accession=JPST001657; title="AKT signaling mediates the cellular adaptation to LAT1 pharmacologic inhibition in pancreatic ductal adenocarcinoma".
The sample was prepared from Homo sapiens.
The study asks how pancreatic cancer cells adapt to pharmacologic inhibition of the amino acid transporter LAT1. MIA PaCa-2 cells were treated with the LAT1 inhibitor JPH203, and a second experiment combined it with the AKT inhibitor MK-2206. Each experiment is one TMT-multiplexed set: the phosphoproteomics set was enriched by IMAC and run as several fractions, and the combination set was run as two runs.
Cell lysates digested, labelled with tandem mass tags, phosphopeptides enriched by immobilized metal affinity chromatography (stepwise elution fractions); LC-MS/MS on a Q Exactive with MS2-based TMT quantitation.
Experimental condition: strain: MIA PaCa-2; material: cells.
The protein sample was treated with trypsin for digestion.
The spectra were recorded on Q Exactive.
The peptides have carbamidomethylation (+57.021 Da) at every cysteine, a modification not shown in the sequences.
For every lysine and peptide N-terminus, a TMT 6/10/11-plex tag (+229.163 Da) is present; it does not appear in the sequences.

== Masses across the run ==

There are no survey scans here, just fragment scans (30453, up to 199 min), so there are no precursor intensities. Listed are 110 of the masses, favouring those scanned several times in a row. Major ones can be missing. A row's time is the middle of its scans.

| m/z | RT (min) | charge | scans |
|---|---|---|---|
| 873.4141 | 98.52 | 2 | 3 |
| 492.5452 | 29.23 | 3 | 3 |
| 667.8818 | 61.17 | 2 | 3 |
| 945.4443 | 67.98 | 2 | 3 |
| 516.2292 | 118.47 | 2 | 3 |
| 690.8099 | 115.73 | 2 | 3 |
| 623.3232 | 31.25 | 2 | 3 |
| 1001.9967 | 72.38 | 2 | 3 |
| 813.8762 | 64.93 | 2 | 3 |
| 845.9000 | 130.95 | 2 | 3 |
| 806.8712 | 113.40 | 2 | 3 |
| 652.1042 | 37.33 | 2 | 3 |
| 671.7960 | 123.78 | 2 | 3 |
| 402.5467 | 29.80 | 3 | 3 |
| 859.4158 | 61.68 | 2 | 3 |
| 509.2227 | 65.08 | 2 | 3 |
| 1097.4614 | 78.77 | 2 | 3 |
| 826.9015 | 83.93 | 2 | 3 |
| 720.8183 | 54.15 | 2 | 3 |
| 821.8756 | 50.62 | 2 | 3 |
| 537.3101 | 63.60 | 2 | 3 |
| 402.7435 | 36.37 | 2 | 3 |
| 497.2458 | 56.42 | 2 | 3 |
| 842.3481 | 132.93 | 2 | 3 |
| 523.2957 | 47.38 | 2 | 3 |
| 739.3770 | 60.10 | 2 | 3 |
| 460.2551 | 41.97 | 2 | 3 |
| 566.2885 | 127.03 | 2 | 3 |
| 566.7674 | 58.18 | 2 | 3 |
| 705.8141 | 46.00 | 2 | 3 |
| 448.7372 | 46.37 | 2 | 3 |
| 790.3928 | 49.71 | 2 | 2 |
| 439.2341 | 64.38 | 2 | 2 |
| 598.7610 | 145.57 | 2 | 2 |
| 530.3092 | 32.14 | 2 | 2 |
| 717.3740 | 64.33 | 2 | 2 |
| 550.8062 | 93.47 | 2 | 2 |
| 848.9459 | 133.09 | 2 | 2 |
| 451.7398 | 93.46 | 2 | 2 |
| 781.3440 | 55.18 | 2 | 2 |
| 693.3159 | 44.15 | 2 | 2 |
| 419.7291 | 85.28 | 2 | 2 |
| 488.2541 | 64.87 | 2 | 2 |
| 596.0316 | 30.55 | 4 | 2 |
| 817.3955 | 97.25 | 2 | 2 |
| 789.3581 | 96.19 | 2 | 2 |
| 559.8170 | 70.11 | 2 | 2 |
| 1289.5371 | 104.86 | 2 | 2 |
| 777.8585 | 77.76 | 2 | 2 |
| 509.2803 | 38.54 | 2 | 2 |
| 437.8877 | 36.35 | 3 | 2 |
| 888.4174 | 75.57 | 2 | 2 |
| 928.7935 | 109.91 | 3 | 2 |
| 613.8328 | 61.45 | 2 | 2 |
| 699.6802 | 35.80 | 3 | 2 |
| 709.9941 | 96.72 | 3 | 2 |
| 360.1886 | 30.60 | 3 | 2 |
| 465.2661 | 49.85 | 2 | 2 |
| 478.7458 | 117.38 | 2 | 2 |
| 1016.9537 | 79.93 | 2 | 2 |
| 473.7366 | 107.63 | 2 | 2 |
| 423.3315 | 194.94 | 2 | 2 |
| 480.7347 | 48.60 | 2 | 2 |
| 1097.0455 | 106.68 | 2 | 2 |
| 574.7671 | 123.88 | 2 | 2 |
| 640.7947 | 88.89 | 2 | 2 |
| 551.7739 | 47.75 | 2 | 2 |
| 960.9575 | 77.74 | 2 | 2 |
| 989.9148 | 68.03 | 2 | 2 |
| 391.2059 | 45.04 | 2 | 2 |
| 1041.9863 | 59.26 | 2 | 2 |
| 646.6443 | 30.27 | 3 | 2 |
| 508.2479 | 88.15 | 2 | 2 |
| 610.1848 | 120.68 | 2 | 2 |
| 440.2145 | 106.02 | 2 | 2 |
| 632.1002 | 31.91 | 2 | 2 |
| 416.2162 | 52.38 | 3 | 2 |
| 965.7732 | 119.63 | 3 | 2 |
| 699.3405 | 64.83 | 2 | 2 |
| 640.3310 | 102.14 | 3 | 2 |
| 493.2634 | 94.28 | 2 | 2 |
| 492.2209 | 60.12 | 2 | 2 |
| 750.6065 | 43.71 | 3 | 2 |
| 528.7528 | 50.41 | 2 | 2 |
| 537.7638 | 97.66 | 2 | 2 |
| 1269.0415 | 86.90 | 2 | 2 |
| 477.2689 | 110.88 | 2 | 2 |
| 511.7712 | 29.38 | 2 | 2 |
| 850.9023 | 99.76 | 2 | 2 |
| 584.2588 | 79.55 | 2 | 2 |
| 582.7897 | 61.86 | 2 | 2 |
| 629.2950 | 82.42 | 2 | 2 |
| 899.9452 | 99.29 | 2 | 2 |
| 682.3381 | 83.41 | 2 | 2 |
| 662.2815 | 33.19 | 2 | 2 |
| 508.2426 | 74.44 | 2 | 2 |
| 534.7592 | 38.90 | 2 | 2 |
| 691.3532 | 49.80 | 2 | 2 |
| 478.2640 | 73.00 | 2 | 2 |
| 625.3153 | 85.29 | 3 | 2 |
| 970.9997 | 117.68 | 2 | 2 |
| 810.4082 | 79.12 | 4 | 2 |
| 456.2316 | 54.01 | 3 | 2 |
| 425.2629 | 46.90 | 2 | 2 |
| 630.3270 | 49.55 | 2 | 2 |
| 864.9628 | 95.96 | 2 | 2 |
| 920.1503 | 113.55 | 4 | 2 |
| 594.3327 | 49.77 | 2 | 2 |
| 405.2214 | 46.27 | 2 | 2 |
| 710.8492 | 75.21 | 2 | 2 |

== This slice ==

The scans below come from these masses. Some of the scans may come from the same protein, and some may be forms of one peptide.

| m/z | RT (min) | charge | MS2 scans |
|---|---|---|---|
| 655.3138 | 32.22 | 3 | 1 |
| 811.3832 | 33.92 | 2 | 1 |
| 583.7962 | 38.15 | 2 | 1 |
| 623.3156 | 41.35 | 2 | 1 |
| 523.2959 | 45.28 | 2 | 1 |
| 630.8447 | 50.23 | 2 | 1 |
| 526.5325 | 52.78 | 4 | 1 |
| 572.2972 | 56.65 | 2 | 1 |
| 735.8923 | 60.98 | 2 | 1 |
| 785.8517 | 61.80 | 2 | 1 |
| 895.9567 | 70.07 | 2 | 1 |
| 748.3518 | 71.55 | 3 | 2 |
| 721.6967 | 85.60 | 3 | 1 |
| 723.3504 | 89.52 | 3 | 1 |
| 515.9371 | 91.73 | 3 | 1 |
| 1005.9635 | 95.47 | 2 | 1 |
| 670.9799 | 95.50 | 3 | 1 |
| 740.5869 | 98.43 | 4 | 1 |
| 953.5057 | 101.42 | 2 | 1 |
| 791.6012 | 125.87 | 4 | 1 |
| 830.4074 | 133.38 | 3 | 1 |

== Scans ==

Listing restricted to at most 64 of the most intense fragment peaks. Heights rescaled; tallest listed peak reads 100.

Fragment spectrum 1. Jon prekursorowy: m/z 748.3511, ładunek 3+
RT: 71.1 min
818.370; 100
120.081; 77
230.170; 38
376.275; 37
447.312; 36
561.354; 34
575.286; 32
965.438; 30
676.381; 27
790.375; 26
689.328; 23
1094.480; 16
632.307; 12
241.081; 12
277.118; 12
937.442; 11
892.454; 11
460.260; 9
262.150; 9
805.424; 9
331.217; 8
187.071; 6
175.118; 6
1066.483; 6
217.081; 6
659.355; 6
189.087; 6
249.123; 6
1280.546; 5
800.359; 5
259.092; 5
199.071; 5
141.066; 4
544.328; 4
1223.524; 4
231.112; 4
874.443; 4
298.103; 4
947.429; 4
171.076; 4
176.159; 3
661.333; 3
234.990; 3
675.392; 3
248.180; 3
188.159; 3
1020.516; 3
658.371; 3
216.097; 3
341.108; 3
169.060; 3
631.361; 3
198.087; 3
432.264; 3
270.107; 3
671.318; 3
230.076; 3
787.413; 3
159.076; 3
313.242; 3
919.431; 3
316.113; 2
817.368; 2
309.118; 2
Annotation: 376.28 is y1, 447.31 is y2, 561.35 is y3, 676.38 is y4, 805.42 is y5, 892.45 is y6, 1020.52 is y8, 331.22 is b1, 460.26 is b2, 575.29 is b3, 632.31 is b4, 689.33 is b5, 818.37 is b6, 965.44 is b7, 1094.48 is b8, 1223.52 is b9, 1280.55 is b10, 544.33 is y3-NH3, 658.37 is y4-H2O, 659.36 is y4-NH3, 787.41 is y5-H2O, 874.44 is y6-H2O, 671.32 is b5-H2O, 800.36 is b6-H2O, 947.43 is b7-H2O, 432.26 is a2, 661.33 is a5, 790.38 is a6, 937.44 is a7, 1066.48 is a8, 141.07 is internal-AS-H2O, 159.08 is internal-AS, 169.06 is internal-GE-H2O, 187.07 is internal-GE, 189.09 is internal-SE-CO, 198.09 is internal-GAS-H2O, 199.07 is internal-SE-H2O, 216.10 is internal-GAS, 217.08 is internal-SE, 230.08 is internal-N[Deamidated]N, 241.08 is internal-EE-H2O, 249.12 is internal-EF-CO, 259.09 is internal-EE, 277.12 is internal-EF, 298.10 is internal-EEG-H2O, 316.11 is internal-EEG, 120.08 is immonium F, 230.17 is tag ion
Likeliest peptide: TEDGGEFEEGASEN[Deamidated]NAK
Estimated probability: 98%
Other contenders: none

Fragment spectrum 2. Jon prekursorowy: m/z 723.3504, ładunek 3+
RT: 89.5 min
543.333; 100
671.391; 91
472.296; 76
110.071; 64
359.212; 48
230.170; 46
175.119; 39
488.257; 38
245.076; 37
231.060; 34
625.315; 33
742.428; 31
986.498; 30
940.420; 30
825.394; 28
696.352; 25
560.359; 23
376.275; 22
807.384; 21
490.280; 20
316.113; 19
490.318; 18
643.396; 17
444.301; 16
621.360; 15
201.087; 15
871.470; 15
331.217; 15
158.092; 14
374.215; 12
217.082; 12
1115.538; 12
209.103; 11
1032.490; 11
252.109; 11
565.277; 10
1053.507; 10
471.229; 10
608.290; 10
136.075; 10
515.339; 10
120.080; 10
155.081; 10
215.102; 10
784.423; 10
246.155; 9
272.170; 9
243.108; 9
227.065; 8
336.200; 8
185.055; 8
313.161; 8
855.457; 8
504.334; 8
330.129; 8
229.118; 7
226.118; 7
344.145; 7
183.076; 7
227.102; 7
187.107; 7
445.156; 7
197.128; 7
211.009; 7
Annotation: 175.12 is y1, 246.16 is y2, 374.22 is y3, 488.26 is y4, 625.32 is y5, 313.16 is y5^2, 696.35 is y6, 825.39 is y7, 940.42 is y8, 1053.51 is y9, 359.21 is b1, 472.30 is b2, 543.33 is b3, 671.39 is b4, 742.43 is b5, 871.47 is b6, 986.50 is b7, 1115.54 is b8, 158.09 is y1-NH3, 471.23 is y4-NH3, 608.29 is y5-NH3, 807.38 is y7-H2O, 331.22 is a1, 444.30 is a2, 515.34 is a3, 643.40 is a4, 183.08 is internal-AE-H2O, 201.09 is internal-AE, 209.10 is internal-AH, 217.08 is internal-ED-CO, 227.07 is internal-ED-H2O, 229.12 is internal-LD, 243.11 is internal-NQ, 245.08 is internal-ED, 252.11 is internal-HN, 316.11 is internal-AED, 445.16 is internal-AEDE, 110.07 is immonium H, 230.17 is tag ion
Likeliest peptide: ELAQAEDELDEAHNQAR
Estimated probability: 99%
Other contenders: none

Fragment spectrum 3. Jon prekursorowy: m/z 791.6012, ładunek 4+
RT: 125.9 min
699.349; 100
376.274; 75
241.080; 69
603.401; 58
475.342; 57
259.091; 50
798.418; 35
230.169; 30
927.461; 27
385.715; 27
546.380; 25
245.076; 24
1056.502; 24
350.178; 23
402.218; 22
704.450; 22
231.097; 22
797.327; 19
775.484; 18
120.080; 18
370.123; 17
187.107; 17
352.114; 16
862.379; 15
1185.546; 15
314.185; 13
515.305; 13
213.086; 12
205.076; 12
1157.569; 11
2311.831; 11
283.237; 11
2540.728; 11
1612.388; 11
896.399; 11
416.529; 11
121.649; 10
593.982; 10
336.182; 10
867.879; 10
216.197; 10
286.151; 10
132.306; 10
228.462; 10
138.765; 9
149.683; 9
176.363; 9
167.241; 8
Annotation: 376.27 is y1, 475.34 is y2, 546.38 is y3, 603.40 is y4, 704.45 is y5, 775.48 is y6, 402.22 is b2, 515.31 is b3, 797.33 is b5, 896.40 is b6, 699.35 is b5-H3PO4, 798.42 is b6-H3PO4, 927.46 is b7-H3PO4, 1056.50 is b8-H3PO4, 1185.55 is b9-H3PO4, 231.10 is internal-EE-CO, 241.08 is internal-EE-H2O, 245.08 is internal-DE, 259.09 is internal-EE, 230.17 is tag ion
Likeliest peptide: GDLS[Phospho]DVEEEEEEEMDVDEATGAVK
Estimated probability: 99%
Other contenders: none

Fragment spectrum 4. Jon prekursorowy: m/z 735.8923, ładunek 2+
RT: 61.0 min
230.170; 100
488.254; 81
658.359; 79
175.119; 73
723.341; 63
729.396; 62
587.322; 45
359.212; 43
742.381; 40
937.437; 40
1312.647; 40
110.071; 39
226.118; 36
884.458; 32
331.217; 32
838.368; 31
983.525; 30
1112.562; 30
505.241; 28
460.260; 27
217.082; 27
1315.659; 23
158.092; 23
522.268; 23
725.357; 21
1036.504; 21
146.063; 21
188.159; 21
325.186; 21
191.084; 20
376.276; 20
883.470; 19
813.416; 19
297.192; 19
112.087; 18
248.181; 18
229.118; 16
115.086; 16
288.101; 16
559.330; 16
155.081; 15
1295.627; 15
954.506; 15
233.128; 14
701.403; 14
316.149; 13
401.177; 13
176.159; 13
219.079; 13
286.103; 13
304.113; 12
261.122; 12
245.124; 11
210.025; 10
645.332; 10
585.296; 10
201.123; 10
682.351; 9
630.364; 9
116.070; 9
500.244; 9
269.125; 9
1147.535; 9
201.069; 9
Annotation: 175.12 is y1, 645.33 is y7, 742.38 is y8, 813.42 is y9, 884.46 is y10, 983.53 is y11, 1112.56 is y12, 359.21 is b1, 488.25 is b2, 587.32 is b3, 658.36 is b4, 729.40 is b5, 883.47 is b7, 954.51 is b8, 158.09 is y1-NH3, 401.18 is y4-NH3, 500.24 is y5-NH3, 725.36 is y8-NH3, 331.22 is a1, 460.26 is a2, 559.33 is a3, 630.36 is a4, 701.40 is a5, 155.08 is internal-PG, 201.12 is internal-EV-CO, 226.12 is internal-APG, 229.12 is internal-EV, 325.19 is internal-PGAV, 112.09 is immonium R-NH3, 230.17 is tag ion
Likeliest peptide: EEVAAPGAVGGER
Estimated probability: 99%
Other contenders: none

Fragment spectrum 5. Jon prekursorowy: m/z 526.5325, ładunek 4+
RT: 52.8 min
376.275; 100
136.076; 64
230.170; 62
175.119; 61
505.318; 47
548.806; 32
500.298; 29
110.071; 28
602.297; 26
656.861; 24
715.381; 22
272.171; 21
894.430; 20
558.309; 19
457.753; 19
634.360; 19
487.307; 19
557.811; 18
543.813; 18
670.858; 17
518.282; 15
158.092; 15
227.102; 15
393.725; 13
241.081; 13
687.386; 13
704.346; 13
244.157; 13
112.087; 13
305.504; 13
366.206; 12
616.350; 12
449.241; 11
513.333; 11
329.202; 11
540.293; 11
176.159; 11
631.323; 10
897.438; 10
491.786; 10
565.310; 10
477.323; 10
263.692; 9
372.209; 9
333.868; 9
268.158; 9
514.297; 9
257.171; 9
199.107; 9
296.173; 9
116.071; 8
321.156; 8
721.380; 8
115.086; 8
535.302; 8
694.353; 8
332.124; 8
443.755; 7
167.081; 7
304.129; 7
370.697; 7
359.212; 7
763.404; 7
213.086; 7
Annotation: 376.28 is y1, 505.32 is y2, 634.36 is y3, 763.40 is y4, 329.20 is b3^2, 393.73 is b4^2, 457.75 is b5^2, 305.50 is b5^3, 514.30 is b6^2, 557.81 is b7^2, 372.21 is b7^3, 670.86 is b9^2, 487.31 is y2-H2O, 244.16 is y2-H2O^2, 616.35 is y3-H2O, 449.24 is b5-NH3^2, 548.81 is b7-H2O^2, 112.09 is immonium R-NH3, 230.17 is tag ion, 558.31 is b7^2 isotope
Likeliest peptide: RRDEQLSPEEEEK
Estimated probability: 99%
Other contenders: none

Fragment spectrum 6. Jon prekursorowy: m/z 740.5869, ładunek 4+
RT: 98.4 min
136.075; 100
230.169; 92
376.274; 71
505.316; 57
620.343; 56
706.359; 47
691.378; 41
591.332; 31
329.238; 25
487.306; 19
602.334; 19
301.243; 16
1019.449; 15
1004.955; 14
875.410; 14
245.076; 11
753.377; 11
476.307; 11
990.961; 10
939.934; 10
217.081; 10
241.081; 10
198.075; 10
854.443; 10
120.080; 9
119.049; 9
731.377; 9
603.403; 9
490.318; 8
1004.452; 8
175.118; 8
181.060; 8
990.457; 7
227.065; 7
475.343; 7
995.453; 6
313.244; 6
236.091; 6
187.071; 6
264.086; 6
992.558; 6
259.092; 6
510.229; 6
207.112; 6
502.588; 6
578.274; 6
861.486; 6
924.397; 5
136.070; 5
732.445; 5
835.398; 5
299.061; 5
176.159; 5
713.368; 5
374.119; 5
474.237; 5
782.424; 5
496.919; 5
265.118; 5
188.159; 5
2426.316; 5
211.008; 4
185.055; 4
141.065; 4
Annotation: 376.27 is y1, 505.32 is y2, 620.34 is y3, 691.38 is y4, 854.44 is y5, 329.24 is b1, 476.31 is b2, 591.33 is b3, 706.36 is b4, 835.40 is b5, 924.40 is b11^2, 487.31 is y2-H2O, 602.33 is y3-H2O, 1019.45 is b7-H3PO4, 753.38 is b9-H3PO4^2, 875.41 is b11-H3PO4^2, 939.93 is b12-H3PO4^2, 1004.45 is b13-H3PO4^2, 301.24 is a1, 187.07 is internal-AD, 217.08 is internal-DE-CO, 227.07 is internal-DE-H2O, 241.08 is internal-EE-H2O, 245.08 is internal-DE, 259.09 is internal-EE, 374.12 is internal-EDE, 731.38 is internal-DEKE, 120.08 is immonium F, 136.08 is immonium Y, 230.17 is tag ion, 1004.96 is b13-H3PO4^2 isotope
Likeliest peptide: VFDDES[Phospho]DEKEDEEYADEK
Estimated probability: 99%
Other contenders: none

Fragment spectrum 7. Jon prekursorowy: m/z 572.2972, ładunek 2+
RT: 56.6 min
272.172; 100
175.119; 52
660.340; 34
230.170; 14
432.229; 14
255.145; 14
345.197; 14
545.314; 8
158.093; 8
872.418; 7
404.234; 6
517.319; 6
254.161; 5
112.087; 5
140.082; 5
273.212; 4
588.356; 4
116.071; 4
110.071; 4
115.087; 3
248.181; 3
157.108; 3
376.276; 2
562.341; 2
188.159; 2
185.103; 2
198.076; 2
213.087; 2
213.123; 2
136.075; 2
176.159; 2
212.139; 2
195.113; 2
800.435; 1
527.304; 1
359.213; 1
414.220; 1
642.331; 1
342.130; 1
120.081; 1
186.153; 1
Annotation: 175.12 is y1, 272.17 is y2, 345.20 is b1, 432.23 is b2, 545.31 is b3, 660.34 is b4, 872.42 is b6, 157.11 is y1-H2O, 158.09 is y1-NH3, 254.16 is y2-H2O, 255.15 is y2-NH3, 414.22 is b2-H2O, 527.30 is b3-H2O, 642.33 is b4-H2O, 404.23 is a2, 517.32 is a3, 213.09 is internal-DP, 112.09 is immonium R-NH3, 230.17 is tag ion
Likeliest peptide: DSLDPDPR
Estimated probability: 99%
Other contenders: none

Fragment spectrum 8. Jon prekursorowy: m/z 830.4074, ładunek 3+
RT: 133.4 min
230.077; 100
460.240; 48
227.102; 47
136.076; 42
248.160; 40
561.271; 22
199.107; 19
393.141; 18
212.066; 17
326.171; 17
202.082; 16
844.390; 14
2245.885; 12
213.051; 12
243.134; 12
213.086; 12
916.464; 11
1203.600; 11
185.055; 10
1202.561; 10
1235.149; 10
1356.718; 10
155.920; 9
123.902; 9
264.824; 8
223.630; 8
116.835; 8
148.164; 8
Annotation: -
Likeliest peptide: no confident match

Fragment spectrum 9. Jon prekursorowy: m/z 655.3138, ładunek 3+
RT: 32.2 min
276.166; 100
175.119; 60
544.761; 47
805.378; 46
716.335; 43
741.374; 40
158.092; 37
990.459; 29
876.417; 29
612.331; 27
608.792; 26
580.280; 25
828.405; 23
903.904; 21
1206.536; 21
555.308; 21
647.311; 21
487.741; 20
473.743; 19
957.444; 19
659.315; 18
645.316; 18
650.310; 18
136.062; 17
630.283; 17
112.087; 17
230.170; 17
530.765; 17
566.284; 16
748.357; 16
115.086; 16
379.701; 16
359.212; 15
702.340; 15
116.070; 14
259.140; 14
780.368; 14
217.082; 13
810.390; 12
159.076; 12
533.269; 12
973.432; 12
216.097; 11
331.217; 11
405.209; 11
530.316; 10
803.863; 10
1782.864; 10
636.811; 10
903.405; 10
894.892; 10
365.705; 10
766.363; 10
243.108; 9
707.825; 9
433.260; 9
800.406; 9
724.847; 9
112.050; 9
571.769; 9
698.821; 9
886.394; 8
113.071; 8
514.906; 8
Annotation: 175.12 is y1, 276.17 is y2, 405.21 is y3, 533.27 is y4, 647.31 is y5, 748.36 is y6, 805.38 is y7, 876.42 is y8, 990.46 is y9, 1206.54 is y11, 359.21 is b1, 379.70 is b5^2, 487.74 is b7^2, 544.76 is b8^2, 580.28 is b9^2, 608.79 is b10^2, 659.32 is b11^2, 716.34 is b12^2, 780.37 is b13^2, 158.09 is y1-NH3, 259.14 is y2-NH3, 630.28 is y5-NH3, 973.43 is y9-NH3, 555.31 is b3-NH3, 612.33 is b4-NH3, 741.37 is b5-NH3, 828.41 is b6-NH3, 957.44 is b7-NH3, 571.77 is b9-NH3^2, 650.31 is b11-H2O^2, 707.83 is b12-NH3^2, 331.22 is a1, 159.08 is internal-GT, 216.10 is internal-TN, 217.08 is internal-ES, 243.11 is internal-NQ, 112.09 is immonium R-NH3, 230.17 is tag ion
Likeliest peptide: EGRGESENAGTNQETR
Estimated probability: 99%
Other contenders: none

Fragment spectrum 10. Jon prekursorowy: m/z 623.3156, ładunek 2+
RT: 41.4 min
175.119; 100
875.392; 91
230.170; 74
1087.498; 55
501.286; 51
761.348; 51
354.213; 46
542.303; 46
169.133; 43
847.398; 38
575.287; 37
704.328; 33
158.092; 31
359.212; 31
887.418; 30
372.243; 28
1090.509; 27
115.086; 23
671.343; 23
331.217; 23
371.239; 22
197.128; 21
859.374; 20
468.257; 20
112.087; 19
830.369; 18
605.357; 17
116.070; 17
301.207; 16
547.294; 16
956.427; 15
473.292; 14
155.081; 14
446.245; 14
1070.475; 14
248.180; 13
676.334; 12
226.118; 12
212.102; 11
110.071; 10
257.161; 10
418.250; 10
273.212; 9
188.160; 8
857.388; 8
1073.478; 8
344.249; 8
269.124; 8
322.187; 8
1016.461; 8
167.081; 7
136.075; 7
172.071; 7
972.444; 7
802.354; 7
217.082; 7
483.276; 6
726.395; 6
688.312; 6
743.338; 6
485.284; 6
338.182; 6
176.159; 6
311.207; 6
Annotation: 175.12 is y1, 371.24 is y3, 485.28 is y4, 542.30 is y5, 671.34 is y6, 887.42 is y8, 359.21 is b1, 446.25 is b2, 575.29 is b3, 704.33 is b4, 761.35 is b5, 875.39 is b6, 972.44 is b7, 158.09 is y1-NH3, 257.16 is y2-NH3, 354.21 is y3-NH3, 468.26 is y4-NH3, 743.34 is b5-H2O, 857.39 is b6-H2O, 331.22 is a1, 418.25 is a2, 547.29 is a3, 676.33 is a4, 847.40 is a6, 169.13 is internal-PV-CO, 172.07 is internal-GN, 197.13 is internal-PV, 212.10 is internal-NP, 217.08 is internal-SE, 269.12 is internal-GNP, 112.09 is immonium R-NH3, 230.17 is tag ion
Likeliest peptide: ESEEGNPVR
Estimated probability: 99%
Other contenders: none

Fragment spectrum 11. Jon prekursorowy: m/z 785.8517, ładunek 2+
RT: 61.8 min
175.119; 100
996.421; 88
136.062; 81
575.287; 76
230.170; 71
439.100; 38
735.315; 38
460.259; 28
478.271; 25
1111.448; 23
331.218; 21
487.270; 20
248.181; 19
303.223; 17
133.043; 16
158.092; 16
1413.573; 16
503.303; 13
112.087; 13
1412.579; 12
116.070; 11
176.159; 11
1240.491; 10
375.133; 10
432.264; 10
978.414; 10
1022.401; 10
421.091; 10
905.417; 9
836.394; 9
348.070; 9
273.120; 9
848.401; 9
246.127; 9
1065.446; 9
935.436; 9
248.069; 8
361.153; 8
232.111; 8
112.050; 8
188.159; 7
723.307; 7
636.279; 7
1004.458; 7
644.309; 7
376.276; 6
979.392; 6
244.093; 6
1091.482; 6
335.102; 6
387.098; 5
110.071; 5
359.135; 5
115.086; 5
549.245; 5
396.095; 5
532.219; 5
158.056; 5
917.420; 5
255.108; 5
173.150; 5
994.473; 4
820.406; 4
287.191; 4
Annotation: 175.12 is y1, 549.25 is y4, 636.28 is y5, 723.31 is y6, 836.39 is y7, 996.42 is y8, 1111.45 is y9, 1240.49 is y10, 331.22 is b1, 460.26 is b2, 575.29 is b3, 735.32 is b4, 848.40 is b5, 935.44 is b6, 158.09 is y1-NH3, 273.12 is y2-NH3, 532.22 is y4-NH3, 978.41 is y8-H2O, 979.39 is y8-NH3, 917.42 is b6-H2O, 1004.46 is b7-H2O, 303.22 is a1, 432.26 is a2, 820.41 is a5, 248.07 is internal-SC, 335.10 is internal-SSC, 361.15 is internal-CLS, 375.13 is internal-CVD, 112.09 is immonium R-NH3, 133.04 is immonium C(cam), 230.17 is tag ion
Likeliest peptide: TEN[Deamidated]CLSSCVDR
Estimated probability: 99%
Other contenders: none

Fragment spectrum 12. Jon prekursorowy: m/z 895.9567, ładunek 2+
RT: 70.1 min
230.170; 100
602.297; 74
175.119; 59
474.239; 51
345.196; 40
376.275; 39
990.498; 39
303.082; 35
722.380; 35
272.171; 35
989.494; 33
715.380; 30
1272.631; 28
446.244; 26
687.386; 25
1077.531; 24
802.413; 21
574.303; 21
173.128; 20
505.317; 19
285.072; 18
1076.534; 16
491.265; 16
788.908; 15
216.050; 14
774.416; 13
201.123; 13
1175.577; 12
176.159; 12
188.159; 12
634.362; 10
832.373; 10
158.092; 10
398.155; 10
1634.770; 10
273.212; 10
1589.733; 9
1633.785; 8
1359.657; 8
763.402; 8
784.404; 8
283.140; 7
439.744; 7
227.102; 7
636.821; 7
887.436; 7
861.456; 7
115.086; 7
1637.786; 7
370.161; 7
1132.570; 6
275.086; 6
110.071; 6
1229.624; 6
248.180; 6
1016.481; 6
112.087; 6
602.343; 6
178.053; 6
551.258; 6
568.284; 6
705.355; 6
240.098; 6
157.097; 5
Against scan 5, this peptide measures about 312.20 Da lighter. Recurring here: scan 5's y1, y2, y3 and y4.
Annotation: 376.28 is y1, 505.32 is y2, 634.36 is y3, 763.40 is y4, 989.49 is y6, 1076.53 is y7, 345.20 is b1, 474.24 is b2, 602.30 is b3, 715.38 is b4, 802.41 is b5, 784.40 is b5-H2O, 446.24 is a2, 574.30 is a3, 687.39 is a4, 774.42 is a5, 887.44 is precursor-NH3^2, 230.17 is tag ion, 990.50 is y6 isotope
Likeliest peptide: DEQLSPEEEEK
Estimated probability: 99%
Other contenders: none

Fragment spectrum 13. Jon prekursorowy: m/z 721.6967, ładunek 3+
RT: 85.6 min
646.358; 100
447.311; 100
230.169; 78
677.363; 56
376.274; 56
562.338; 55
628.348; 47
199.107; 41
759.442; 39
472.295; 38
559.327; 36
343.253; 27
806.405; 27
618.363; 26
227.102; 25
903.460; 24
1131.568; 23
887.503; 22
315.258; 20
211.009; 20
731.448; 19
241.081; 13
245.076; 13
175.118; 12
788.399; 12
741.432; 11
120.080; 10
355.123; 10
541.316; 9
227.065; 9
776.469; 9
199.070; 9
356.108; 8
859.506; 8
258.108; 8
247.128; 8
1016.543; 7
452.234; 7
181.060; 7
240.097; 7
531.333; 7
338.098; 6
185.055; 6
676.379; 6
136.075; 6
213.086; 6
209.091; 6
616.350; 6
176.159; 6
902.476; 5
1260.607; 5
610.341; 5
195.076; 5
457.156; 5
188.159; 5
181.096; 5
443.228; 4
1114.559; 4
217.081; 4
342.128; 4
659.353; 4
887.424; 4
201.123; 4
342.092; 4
Annotation: 376.27 is y1, 447.31 is y2, 562.34 is y3, 677.36 is y4, 806.41 is y5, 903.46 is y6, 452.23 is y6^2, 343.25 is b1, 472.30 is b2, 559.33 is b3, 646.36 is b4, 759.44 is b5, 887.50 is b6, 1016.54 is b7, 1131.57 is b8, 1260.61 is b9, 659.35 is y4-H2O, 788.40 is y5-H2O, 443.23 is y6-H2O^2, 541.32 is b3-H2O, 628.35 is b4-H2O, 741.43 is b5-H2O, 315.26 is a1, 531.33 is a3, 618.36 is a4, 731.45 is a5, 859.51 is a6, 199.07 is internal-ES-H2O, 199.11 is internal-EP-CO, 201.12 is internal-SL, 209.09 is internal-EP-H2O, 217.08 is internal-ES, 227.07 is internal-ED-H2O, 227.10 is internal-EP, 240.10 is internal-QE-H2O, 245.08 is internal-ED, 258.11 is internal-QE, 342.13 is internal-DEP, 457.16 is internal-PEN[Deamidated]D, 230.17 is tag ion
Likeliest peptide: IESSLQEDEPEN[Deamidated]DAK
Estimated probability: 99%
Other contenders: none

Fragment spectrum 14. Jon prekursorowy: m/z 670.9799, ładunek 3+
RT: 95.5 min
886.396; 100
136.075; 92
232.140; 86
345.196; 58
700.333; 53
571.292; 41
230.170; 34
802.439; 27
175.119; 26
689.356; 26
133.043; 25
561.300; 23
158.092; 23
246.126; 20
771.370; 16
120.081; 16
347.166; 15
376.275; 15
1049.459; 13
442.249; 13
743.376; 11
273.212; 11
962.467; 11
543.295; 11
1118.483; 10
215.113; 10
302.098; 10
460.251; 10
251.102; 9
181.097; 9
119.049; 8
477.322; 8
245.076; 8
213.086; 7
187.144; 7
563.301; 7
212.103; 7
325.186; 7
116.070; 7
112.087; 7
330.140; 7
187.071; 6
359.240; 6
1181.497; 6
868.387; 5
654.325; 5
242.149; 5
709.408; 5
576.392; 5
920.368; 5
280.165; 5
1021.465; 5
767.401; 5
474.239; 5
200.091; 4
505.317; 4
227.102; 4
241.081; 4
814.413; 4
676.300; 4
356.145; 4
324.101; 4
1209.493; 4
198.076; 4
Annotation: 175.12 is y1, 232.14 is y2, 347.17 is y3, 460.25 is y4, 561.30 is y5, 689.36 is y6, 802.44 is y7, 962.47 is y8, 345.20 is b1, 442.25 is b2, 571.29 is b3, 700.33 is b4, 771.37 is b5, 886.40 is b6, 1049.46 is b7, 1209.49 is b8, 158.09 is y1-NH3, 215.11 is y2-NH3, 330.14 is y3-NH3, 868.39 is b6-H2O, 543.30 is a3, 743.38 is a5, 1021.47 is a7, 1181.50 is a8, 187.07 is internal-AD, 227.10 is internal-PE, 242.15 is internal-IQ, 324.10 is internal-YC, 356.15 is internal-PEE, 112.09 is immonium R-NH3, 133.04 is immonium C(cam), 136.08 is immonium Y, 230.17 is tag ion
Likeliest peptide: DPEEADYCIQTLDGR
Estimated probability: 99%
Other contenders: none

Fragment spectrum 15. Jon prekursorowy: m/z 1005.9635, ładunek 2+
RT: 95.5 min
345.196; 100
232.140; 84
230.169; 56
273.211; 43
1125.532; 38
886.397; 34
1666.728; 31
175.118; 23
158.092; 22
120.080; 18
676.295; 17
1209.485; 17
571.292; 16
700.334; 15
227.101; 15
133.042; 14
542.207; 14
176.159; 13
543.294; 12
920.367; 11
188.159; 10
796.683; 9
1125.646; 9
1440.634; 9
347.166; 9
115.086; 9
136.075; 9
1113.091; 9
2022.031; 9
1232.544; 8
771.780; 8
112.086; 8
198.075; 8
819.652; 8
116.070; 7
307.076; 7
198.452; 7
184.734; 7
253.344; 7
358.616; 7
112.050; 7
Same neutral mass as scan 14, in a different charge state and at about the same time. The peaks in common include scan 14's b1, b3, b4, b6, b8, y1, y2 and y3.
Annotation: 175.12 is y1, 232.14 is y2, 347.17 is y3, 1125.53 is y9, 1440.63 is y12, 1666.73 is y14, 345.20 is b1, 571.29 is b3, 700.33 is b4, 886.40 is b6, 1209.49 is b8, 158.09 is y1-NH3, 543.29 is a3, 227.10 is internal-PE, 542.21 is internal-PEEAD, 112.09 is immonium R-NH3, 133.04 is immonium C(cam), 136.08 is immonium Y, 230.17 is tag ion
Likeliest peptide: DPEEADYCIQTLDGR
Estimated probability: 99%
Other contenders: none

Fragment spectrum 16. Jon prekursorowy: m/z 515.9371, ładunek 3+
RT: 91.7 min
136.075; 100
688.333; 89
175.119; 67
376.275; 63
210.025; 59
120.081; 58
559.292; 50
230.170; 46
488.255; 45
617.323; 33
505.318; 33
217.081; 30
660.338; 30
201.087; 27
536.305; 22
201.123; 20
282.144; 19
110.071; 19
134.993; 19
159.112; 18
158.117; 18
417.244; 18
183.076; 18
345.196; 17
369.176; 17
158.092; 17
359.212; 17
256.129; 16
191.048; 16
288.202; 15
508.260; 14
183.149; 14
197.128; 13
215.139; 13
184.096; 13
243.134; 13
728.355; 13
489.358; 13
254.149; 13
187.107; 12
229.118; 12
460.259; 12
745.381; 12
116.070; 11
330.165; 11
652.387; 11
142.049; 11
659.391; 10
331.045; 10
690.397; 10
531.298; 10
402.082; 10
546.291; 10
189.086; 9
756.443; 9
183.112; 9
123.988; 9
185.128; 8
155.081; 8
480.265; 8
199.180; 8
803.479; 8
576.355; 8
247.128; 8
Annotation: 175.12 is y1, 417.24 is y3, 546.29 is y4, 617.32 is y5, 745.38 is y6, 359.21 is b1, 488.26 is b2, 559.29 is b3, 688.33 is b4, 158.09 is y1-NH3, 728.36 is y6-NH3, 460.26 is a2, 531.30 is a3, 660.34 is a4, 230.17 is tag ion
Likeliest peptide: EEAEIQAELER
Estimated probability: 99%
Other contenders: none

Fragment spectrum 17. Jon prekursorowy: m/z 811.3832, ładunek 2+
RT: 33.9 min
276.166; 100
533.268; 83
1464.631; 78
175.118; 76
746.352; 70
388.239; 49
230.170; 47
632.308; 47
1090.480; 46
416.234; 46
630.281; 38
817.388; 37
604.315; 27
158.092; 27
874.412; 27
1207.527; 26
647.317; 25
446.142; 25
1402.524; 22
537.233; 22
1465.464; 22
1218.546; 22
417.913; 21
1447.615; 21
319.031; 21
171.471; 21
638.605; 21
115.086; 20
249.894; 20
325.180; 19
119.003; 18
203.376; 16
Relative to scan 9, the neutral mass is about 342.17 Da lighter. The peaks in common include scan 9's y1, y2, y4 and y5.
Annotation: 175.12 is y1, 276.17 is y2, 533.27 is y4, 647.32 is y5, 416.23 is b2, 632.31 is b4, 746.35 is b5, 817.39 is b6, 874.41 is b7, 158.09 is y1-NH3, 630.28 is y5-NH3, 388.24 is a2, 604.32 is a4, 230.17 is tag ion
Likeliest peptide: GESENAGTNQETR
Estimated probability: 99%
Other contenders: none

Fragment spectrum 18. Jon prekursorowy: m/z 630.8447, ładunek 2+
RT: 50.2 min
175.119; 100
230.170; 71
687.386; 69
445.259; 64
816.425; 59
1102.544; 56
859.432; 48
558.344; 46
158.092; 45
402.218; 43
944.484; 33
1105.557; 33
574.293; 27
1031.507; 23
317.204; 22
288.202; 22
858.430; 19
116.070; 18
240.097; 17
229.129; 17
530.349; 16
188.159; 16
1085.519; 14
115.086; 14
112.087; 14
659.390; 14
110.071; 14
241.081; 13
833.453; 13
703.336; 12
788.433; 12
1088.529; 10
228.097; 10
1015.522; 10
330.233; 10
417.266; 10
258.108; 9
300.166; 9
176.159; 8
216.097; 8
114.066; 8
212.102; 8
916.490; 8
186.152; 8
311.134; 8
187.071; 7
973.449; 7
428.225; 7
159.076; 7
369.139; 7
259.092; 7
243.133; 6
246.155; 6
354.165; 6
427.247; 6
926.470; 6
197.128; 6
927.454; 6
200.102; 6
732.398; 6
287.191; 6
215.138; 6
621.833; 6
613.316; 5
Annotation: 175.12 is y1, 246.16 is y2, 574.29 is y5, 703.34 is y6, 317.20 is b1, 445.26 is b2, 558.34 is b3, 687.39 is b4, 816.43 is b5, 944.48 is b6, 1015.52 is b7, 158.09 is y1-NH3, 229.13 is y2-NH3, 300.17 is y3-NH3, 428.23 is y4-NH3, 427.25 is b2-H2O, 926.47 is b6-H2O, 927.45 is b6-NH3, 417.27 is a2, 530.35 is a3, 659.39 is a4, 788.43 is a5, 916.49 is a6, 621.83 is precursor-H2O^2, 200.10 is internal-QA, 215.14 is internal-LE-CO, 240.10 is internal-EQ-H2O, 241.08 is internal-EE-H2O, 243.13 is internal-LE, 258.11 is internal-EQ, 259.09 is internal-EE, 112.09 is immonium R-NH3, 230.17 is tag ion
Likeliest peptide: SQLEEQAAR
Estimated probability: 90%
Other contenders: none

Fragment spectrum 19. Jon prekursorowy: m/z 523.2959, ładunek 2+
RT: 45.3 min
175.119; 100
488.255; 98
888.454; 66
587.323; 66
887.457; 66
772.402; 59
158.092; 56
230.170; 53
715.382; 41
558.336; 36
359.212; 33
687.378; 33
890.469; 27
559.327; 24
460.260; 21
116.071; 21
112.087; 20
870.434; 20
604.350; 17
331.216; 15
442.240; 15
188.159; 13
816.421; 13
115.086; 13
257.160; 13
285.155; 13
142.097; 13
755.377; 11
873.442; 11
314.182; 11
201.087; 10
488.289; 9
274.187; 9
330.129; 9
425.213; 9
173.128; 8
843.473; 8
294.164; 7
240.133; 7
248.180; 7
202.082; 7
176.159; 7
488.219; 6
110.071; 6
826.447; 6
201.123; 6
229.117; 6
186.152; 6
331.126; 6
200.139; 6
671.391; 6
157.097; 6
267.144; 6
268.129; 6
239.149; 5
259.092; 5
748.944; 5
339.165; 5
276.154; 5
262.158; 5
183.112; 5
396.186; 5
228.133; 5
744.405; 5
Annotation: 175.12 is y1, 274.19 is y2, 558.34 is y5, 687.38 is y6, 359.21 is b1, 488.26 is b2, 587.32 is b3, 715.38 is b4, 772.40 is b5, 158.09 is y1-NH3, 257.16 is y2-NH3, 314.18 is y3-NH3, 442.24 is y4-NH3, 755.38 is b5-NH3, 331.22 is a1, 460.26 is a2, 559.33 is a3, 744.41 is a5, 157.10 is internal-GV, 200.14 is internal-VQ-CO, 201.12 is internal-EV-CO, 228.13 is internal-VQ, 229.12 is internal-EV, 285.16 is internal-VQG, 112.09 is immonium R-NH3, 230.17 is tag ion
Likeliest peptide: EEVQGVR
Estimated probability: 99%
Other contenders: none

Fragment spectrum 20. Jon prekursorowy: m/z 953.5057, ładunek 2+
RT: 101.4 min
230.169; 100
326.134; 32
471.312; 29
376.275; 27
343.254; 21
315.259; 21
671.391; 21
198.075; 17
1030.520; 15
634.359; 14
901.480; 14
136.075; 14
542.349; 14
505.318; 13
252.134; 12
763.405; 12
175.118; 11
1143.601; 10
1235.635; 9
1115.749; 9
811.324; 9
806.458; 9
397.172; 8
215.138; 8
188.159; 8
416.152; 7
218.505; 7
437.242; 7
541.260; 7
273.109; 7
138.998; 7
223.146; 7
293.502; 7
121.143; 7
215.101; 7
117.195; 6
Annotation: 376.28 is y1, 505.32 is y2, 634.36 is y3, 763.41 is y4, 343.25 is b1, 471.31 is b2, 542.35 is b3, 671.39 is b4, 901.48 is b6, 1030.52 is b7, 1143.60 is b8, 315.26 is a1, 230.17 is tag ion
Likeliest peptide: LQAETEELEEEK
Estimated probability: 99%
Other contenders: none

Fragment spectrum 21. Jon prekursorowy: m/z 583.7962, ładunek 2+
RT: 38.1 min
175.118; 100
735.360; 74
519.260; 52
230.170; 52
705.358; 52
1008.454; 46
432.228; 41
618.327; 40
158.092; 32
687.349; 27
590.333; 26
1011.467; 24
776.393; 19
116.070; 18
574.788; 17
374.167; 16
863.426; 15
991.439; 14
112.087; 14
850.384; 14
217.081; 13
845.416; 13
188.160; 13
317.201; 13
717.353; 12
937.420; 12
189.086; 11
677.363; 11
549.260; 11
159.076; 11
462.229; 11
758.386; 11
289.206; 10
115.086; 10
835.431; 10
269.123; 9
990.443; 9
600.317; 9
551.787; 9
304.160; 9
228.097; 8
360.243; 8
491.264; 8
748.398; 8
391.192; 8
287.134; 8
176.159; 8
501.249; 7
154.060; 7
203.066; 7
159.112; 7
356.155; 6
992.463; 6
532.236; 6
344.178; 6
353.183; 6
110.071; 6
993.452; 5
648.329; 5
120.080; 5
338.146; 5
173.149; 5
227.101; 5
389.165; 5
Annotation: 175.12 is y1, 304.16 is y2, 391.19 is y3, 462.23 is y4, 549.26 is y5, 648.33 is y6, 735.36 is y7, 850.38 is y8, 317.20 is b1, 432.23 is b2, 519.26 is b3, 618.33 is b4, 705.36 is b5, 776.39 is b6, 863.43 is b7, 992.46 is b8, 158.09 is y1-NH3, 287.13 is y2-NH3, 374.17 is y3-NH3, 532.24 is y5-NH3, 717.35 is y7-H2O, 501.25 is b3-H2O, 600.32 is b4-H2O, 687.35 is b5-H2O, 758.39 is b6-H2O, 845.42 is b7-H2O, 289.21 is a1, 491.26 is a3, 590.33 is a4, 677.36 is a5, 748.40 is a6, 835.43 is a7, 574.79 is precursor-H2O^2, 159.08 is internal-SA, 189.09 is internal-SE-CO, 203.07 is internal-DS, 217.08 is internal-SE, 389.17 is internal-DSVS, 112.09 is immonium R-NH3, 230.17 is tag ion
Likeliest peptide: SDSVSASER
Estimated probability: 99%
Other contenders: none

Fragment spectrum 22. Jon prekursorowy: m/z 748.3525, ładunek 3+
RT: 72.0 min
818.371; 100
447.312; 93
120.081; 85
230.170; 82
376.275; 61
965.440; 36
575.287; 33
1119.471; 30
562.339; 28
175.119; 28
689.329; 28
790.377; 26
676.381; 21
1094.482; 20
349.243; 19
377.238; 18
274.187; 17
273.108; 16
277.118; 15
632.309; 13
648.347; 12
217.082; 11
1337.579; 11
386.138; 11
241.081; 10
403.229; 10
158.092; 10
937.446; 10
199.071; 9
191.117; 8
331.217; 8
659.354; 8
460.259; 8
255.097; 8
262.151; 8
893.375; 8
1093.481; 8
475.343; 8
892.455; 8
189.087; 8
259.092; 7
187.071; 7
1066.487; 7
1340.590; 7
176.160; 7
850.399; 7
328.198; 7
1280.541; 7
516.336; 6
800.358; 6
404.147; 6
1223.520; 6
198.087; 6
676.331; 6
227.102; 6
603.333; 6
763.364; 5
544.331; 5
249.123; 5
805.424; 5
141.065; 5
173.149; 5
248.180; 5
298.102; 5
The same precursor as scan 1. A modification may sit on another residue here, which would move the fragments between the two sites. Shared peaks include scan 1's b8, b9, b10, y1, y2, y4, y5 and y6.
Annotation: 376.28 is y1, 447.31 is y2, 562.34 is y3, 676.38 is y4, 805.42 is y5, 892.46 is y6, 331.22 is b1, 460.26 is b2, 575.29 is b3, 632.31 is b4, 689.33 is b5, 818.37 is b6, 965.44 is b7, 1094.48 is b8, 1223.52 is b9, 1280.54 is b10, 544.33 is y3-H2O, 659.35 is y4-NH3, 800.36 is b6-H2O, 790.38 is a6, 937.45 is a7, 1066.49 is a8, 187.07 is internal-GE, 189.09 is internal-SE-CO, 199.07 is internal-SE-H2O, 217.08 is internal-SE, 241.08 is internal-EE-H2O, 249.12 is internal-EF-CO, 259.09 is internal-EE, 277.12 is internal-EF, 120.08 is immonium F, 230.17 is tag ion
Likeliest peptide: TEDGGEFEEGASENN[Deamidated]AK
Estimated probability: 98%
Other contenders: none

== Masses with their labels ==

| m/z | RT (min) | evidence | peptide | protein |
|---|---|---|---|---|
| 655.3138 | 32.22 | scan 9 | EGRGESENAGTNQETR | SRSF4 |
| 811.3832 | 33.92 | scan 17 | GESENAGTNQETR | SRSF4 |
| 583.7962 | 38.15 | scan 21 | SDSVSASER | HTATSF1 |
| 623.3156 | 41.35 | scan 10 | ESEEGNPVR | HTATSF1 |
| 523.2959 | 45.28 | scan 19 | EEVQGVR | DHX33 |
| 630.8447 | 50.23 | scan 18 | SQLEEQAAR | KRT80 (or a close relative), a contaminant |
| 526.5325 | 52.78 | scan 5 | RRDEQLSPEEEEK | FOSL2 |
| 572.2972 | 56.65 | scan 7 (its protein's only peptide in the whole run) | DSLDPDPR | WDR62 (rests on one peptide) |
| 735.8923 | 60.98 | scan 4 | EEVAAPGAVGGER | FAM83H |
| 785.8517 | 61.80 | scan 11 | TEN[Deamidated]CLSSCVDR | TIMM8B |
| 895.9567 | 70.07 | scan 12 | DEQLSPEEEEK | FOSL2 |
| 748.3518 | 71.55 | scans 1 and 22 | TEDGGEFEEGASENN[Deamidated]AK | HTATSF1 |
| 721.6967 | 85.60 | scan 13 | IESSLQEDEPEN[Deamidated]DAK | TIMMDC1 |
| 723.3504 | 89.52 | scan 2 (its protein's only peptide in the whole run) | ELAQAEDELDEAHNQAR | CCDC102A (rests on one peptide) |
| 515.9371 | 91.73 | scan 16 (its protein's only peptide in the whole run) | EEAEIQAELER | TLK2 (or a close relative) (rests on one peptide) |
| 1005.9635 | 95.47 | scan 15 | DPEEADYCIQTLDGR | HTATSF1 |
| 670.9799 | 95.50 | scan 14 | DPEEADYCIQTLDGR | HTATSF1 |
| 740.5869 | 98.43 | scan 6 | VFDDES[Phospho]DEKEDEEYADEK | HTATSF1 |
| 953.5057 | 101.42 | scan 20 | LQAETEELEEEK | FOSL2 |
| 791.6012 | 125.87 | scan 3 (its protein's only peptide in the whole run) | GDLS[Phospho]DVEEEEEEEMDVDEATGAVK | SIN3A (rests on one peptide) |
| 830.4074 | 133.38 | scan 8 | unlabelled | - |

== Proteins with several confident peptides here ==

- Scans 1, 6, 10, 14, 15, 21 and 22: 5 peptides of 17S U2 SnRNP complex component HTATSF1 (HTATSF1, O43719). These scans cover residues 321-335, 385-393, 434-450, 484-492 and 637-654 of its 755 residues.
- Scans 5, 12 and 20: 3 peptides of Fos-related antigen 2 (FOSL2, P15408). These scans cover residues 114-126 and 152-163 of its 326 residues.
- Scans 9 and 17: 2 peptides of Serine/arginine-rich splicing factor 4 (SRSF4, Q08170). These scans cover residues 426-441 of its 494 residues.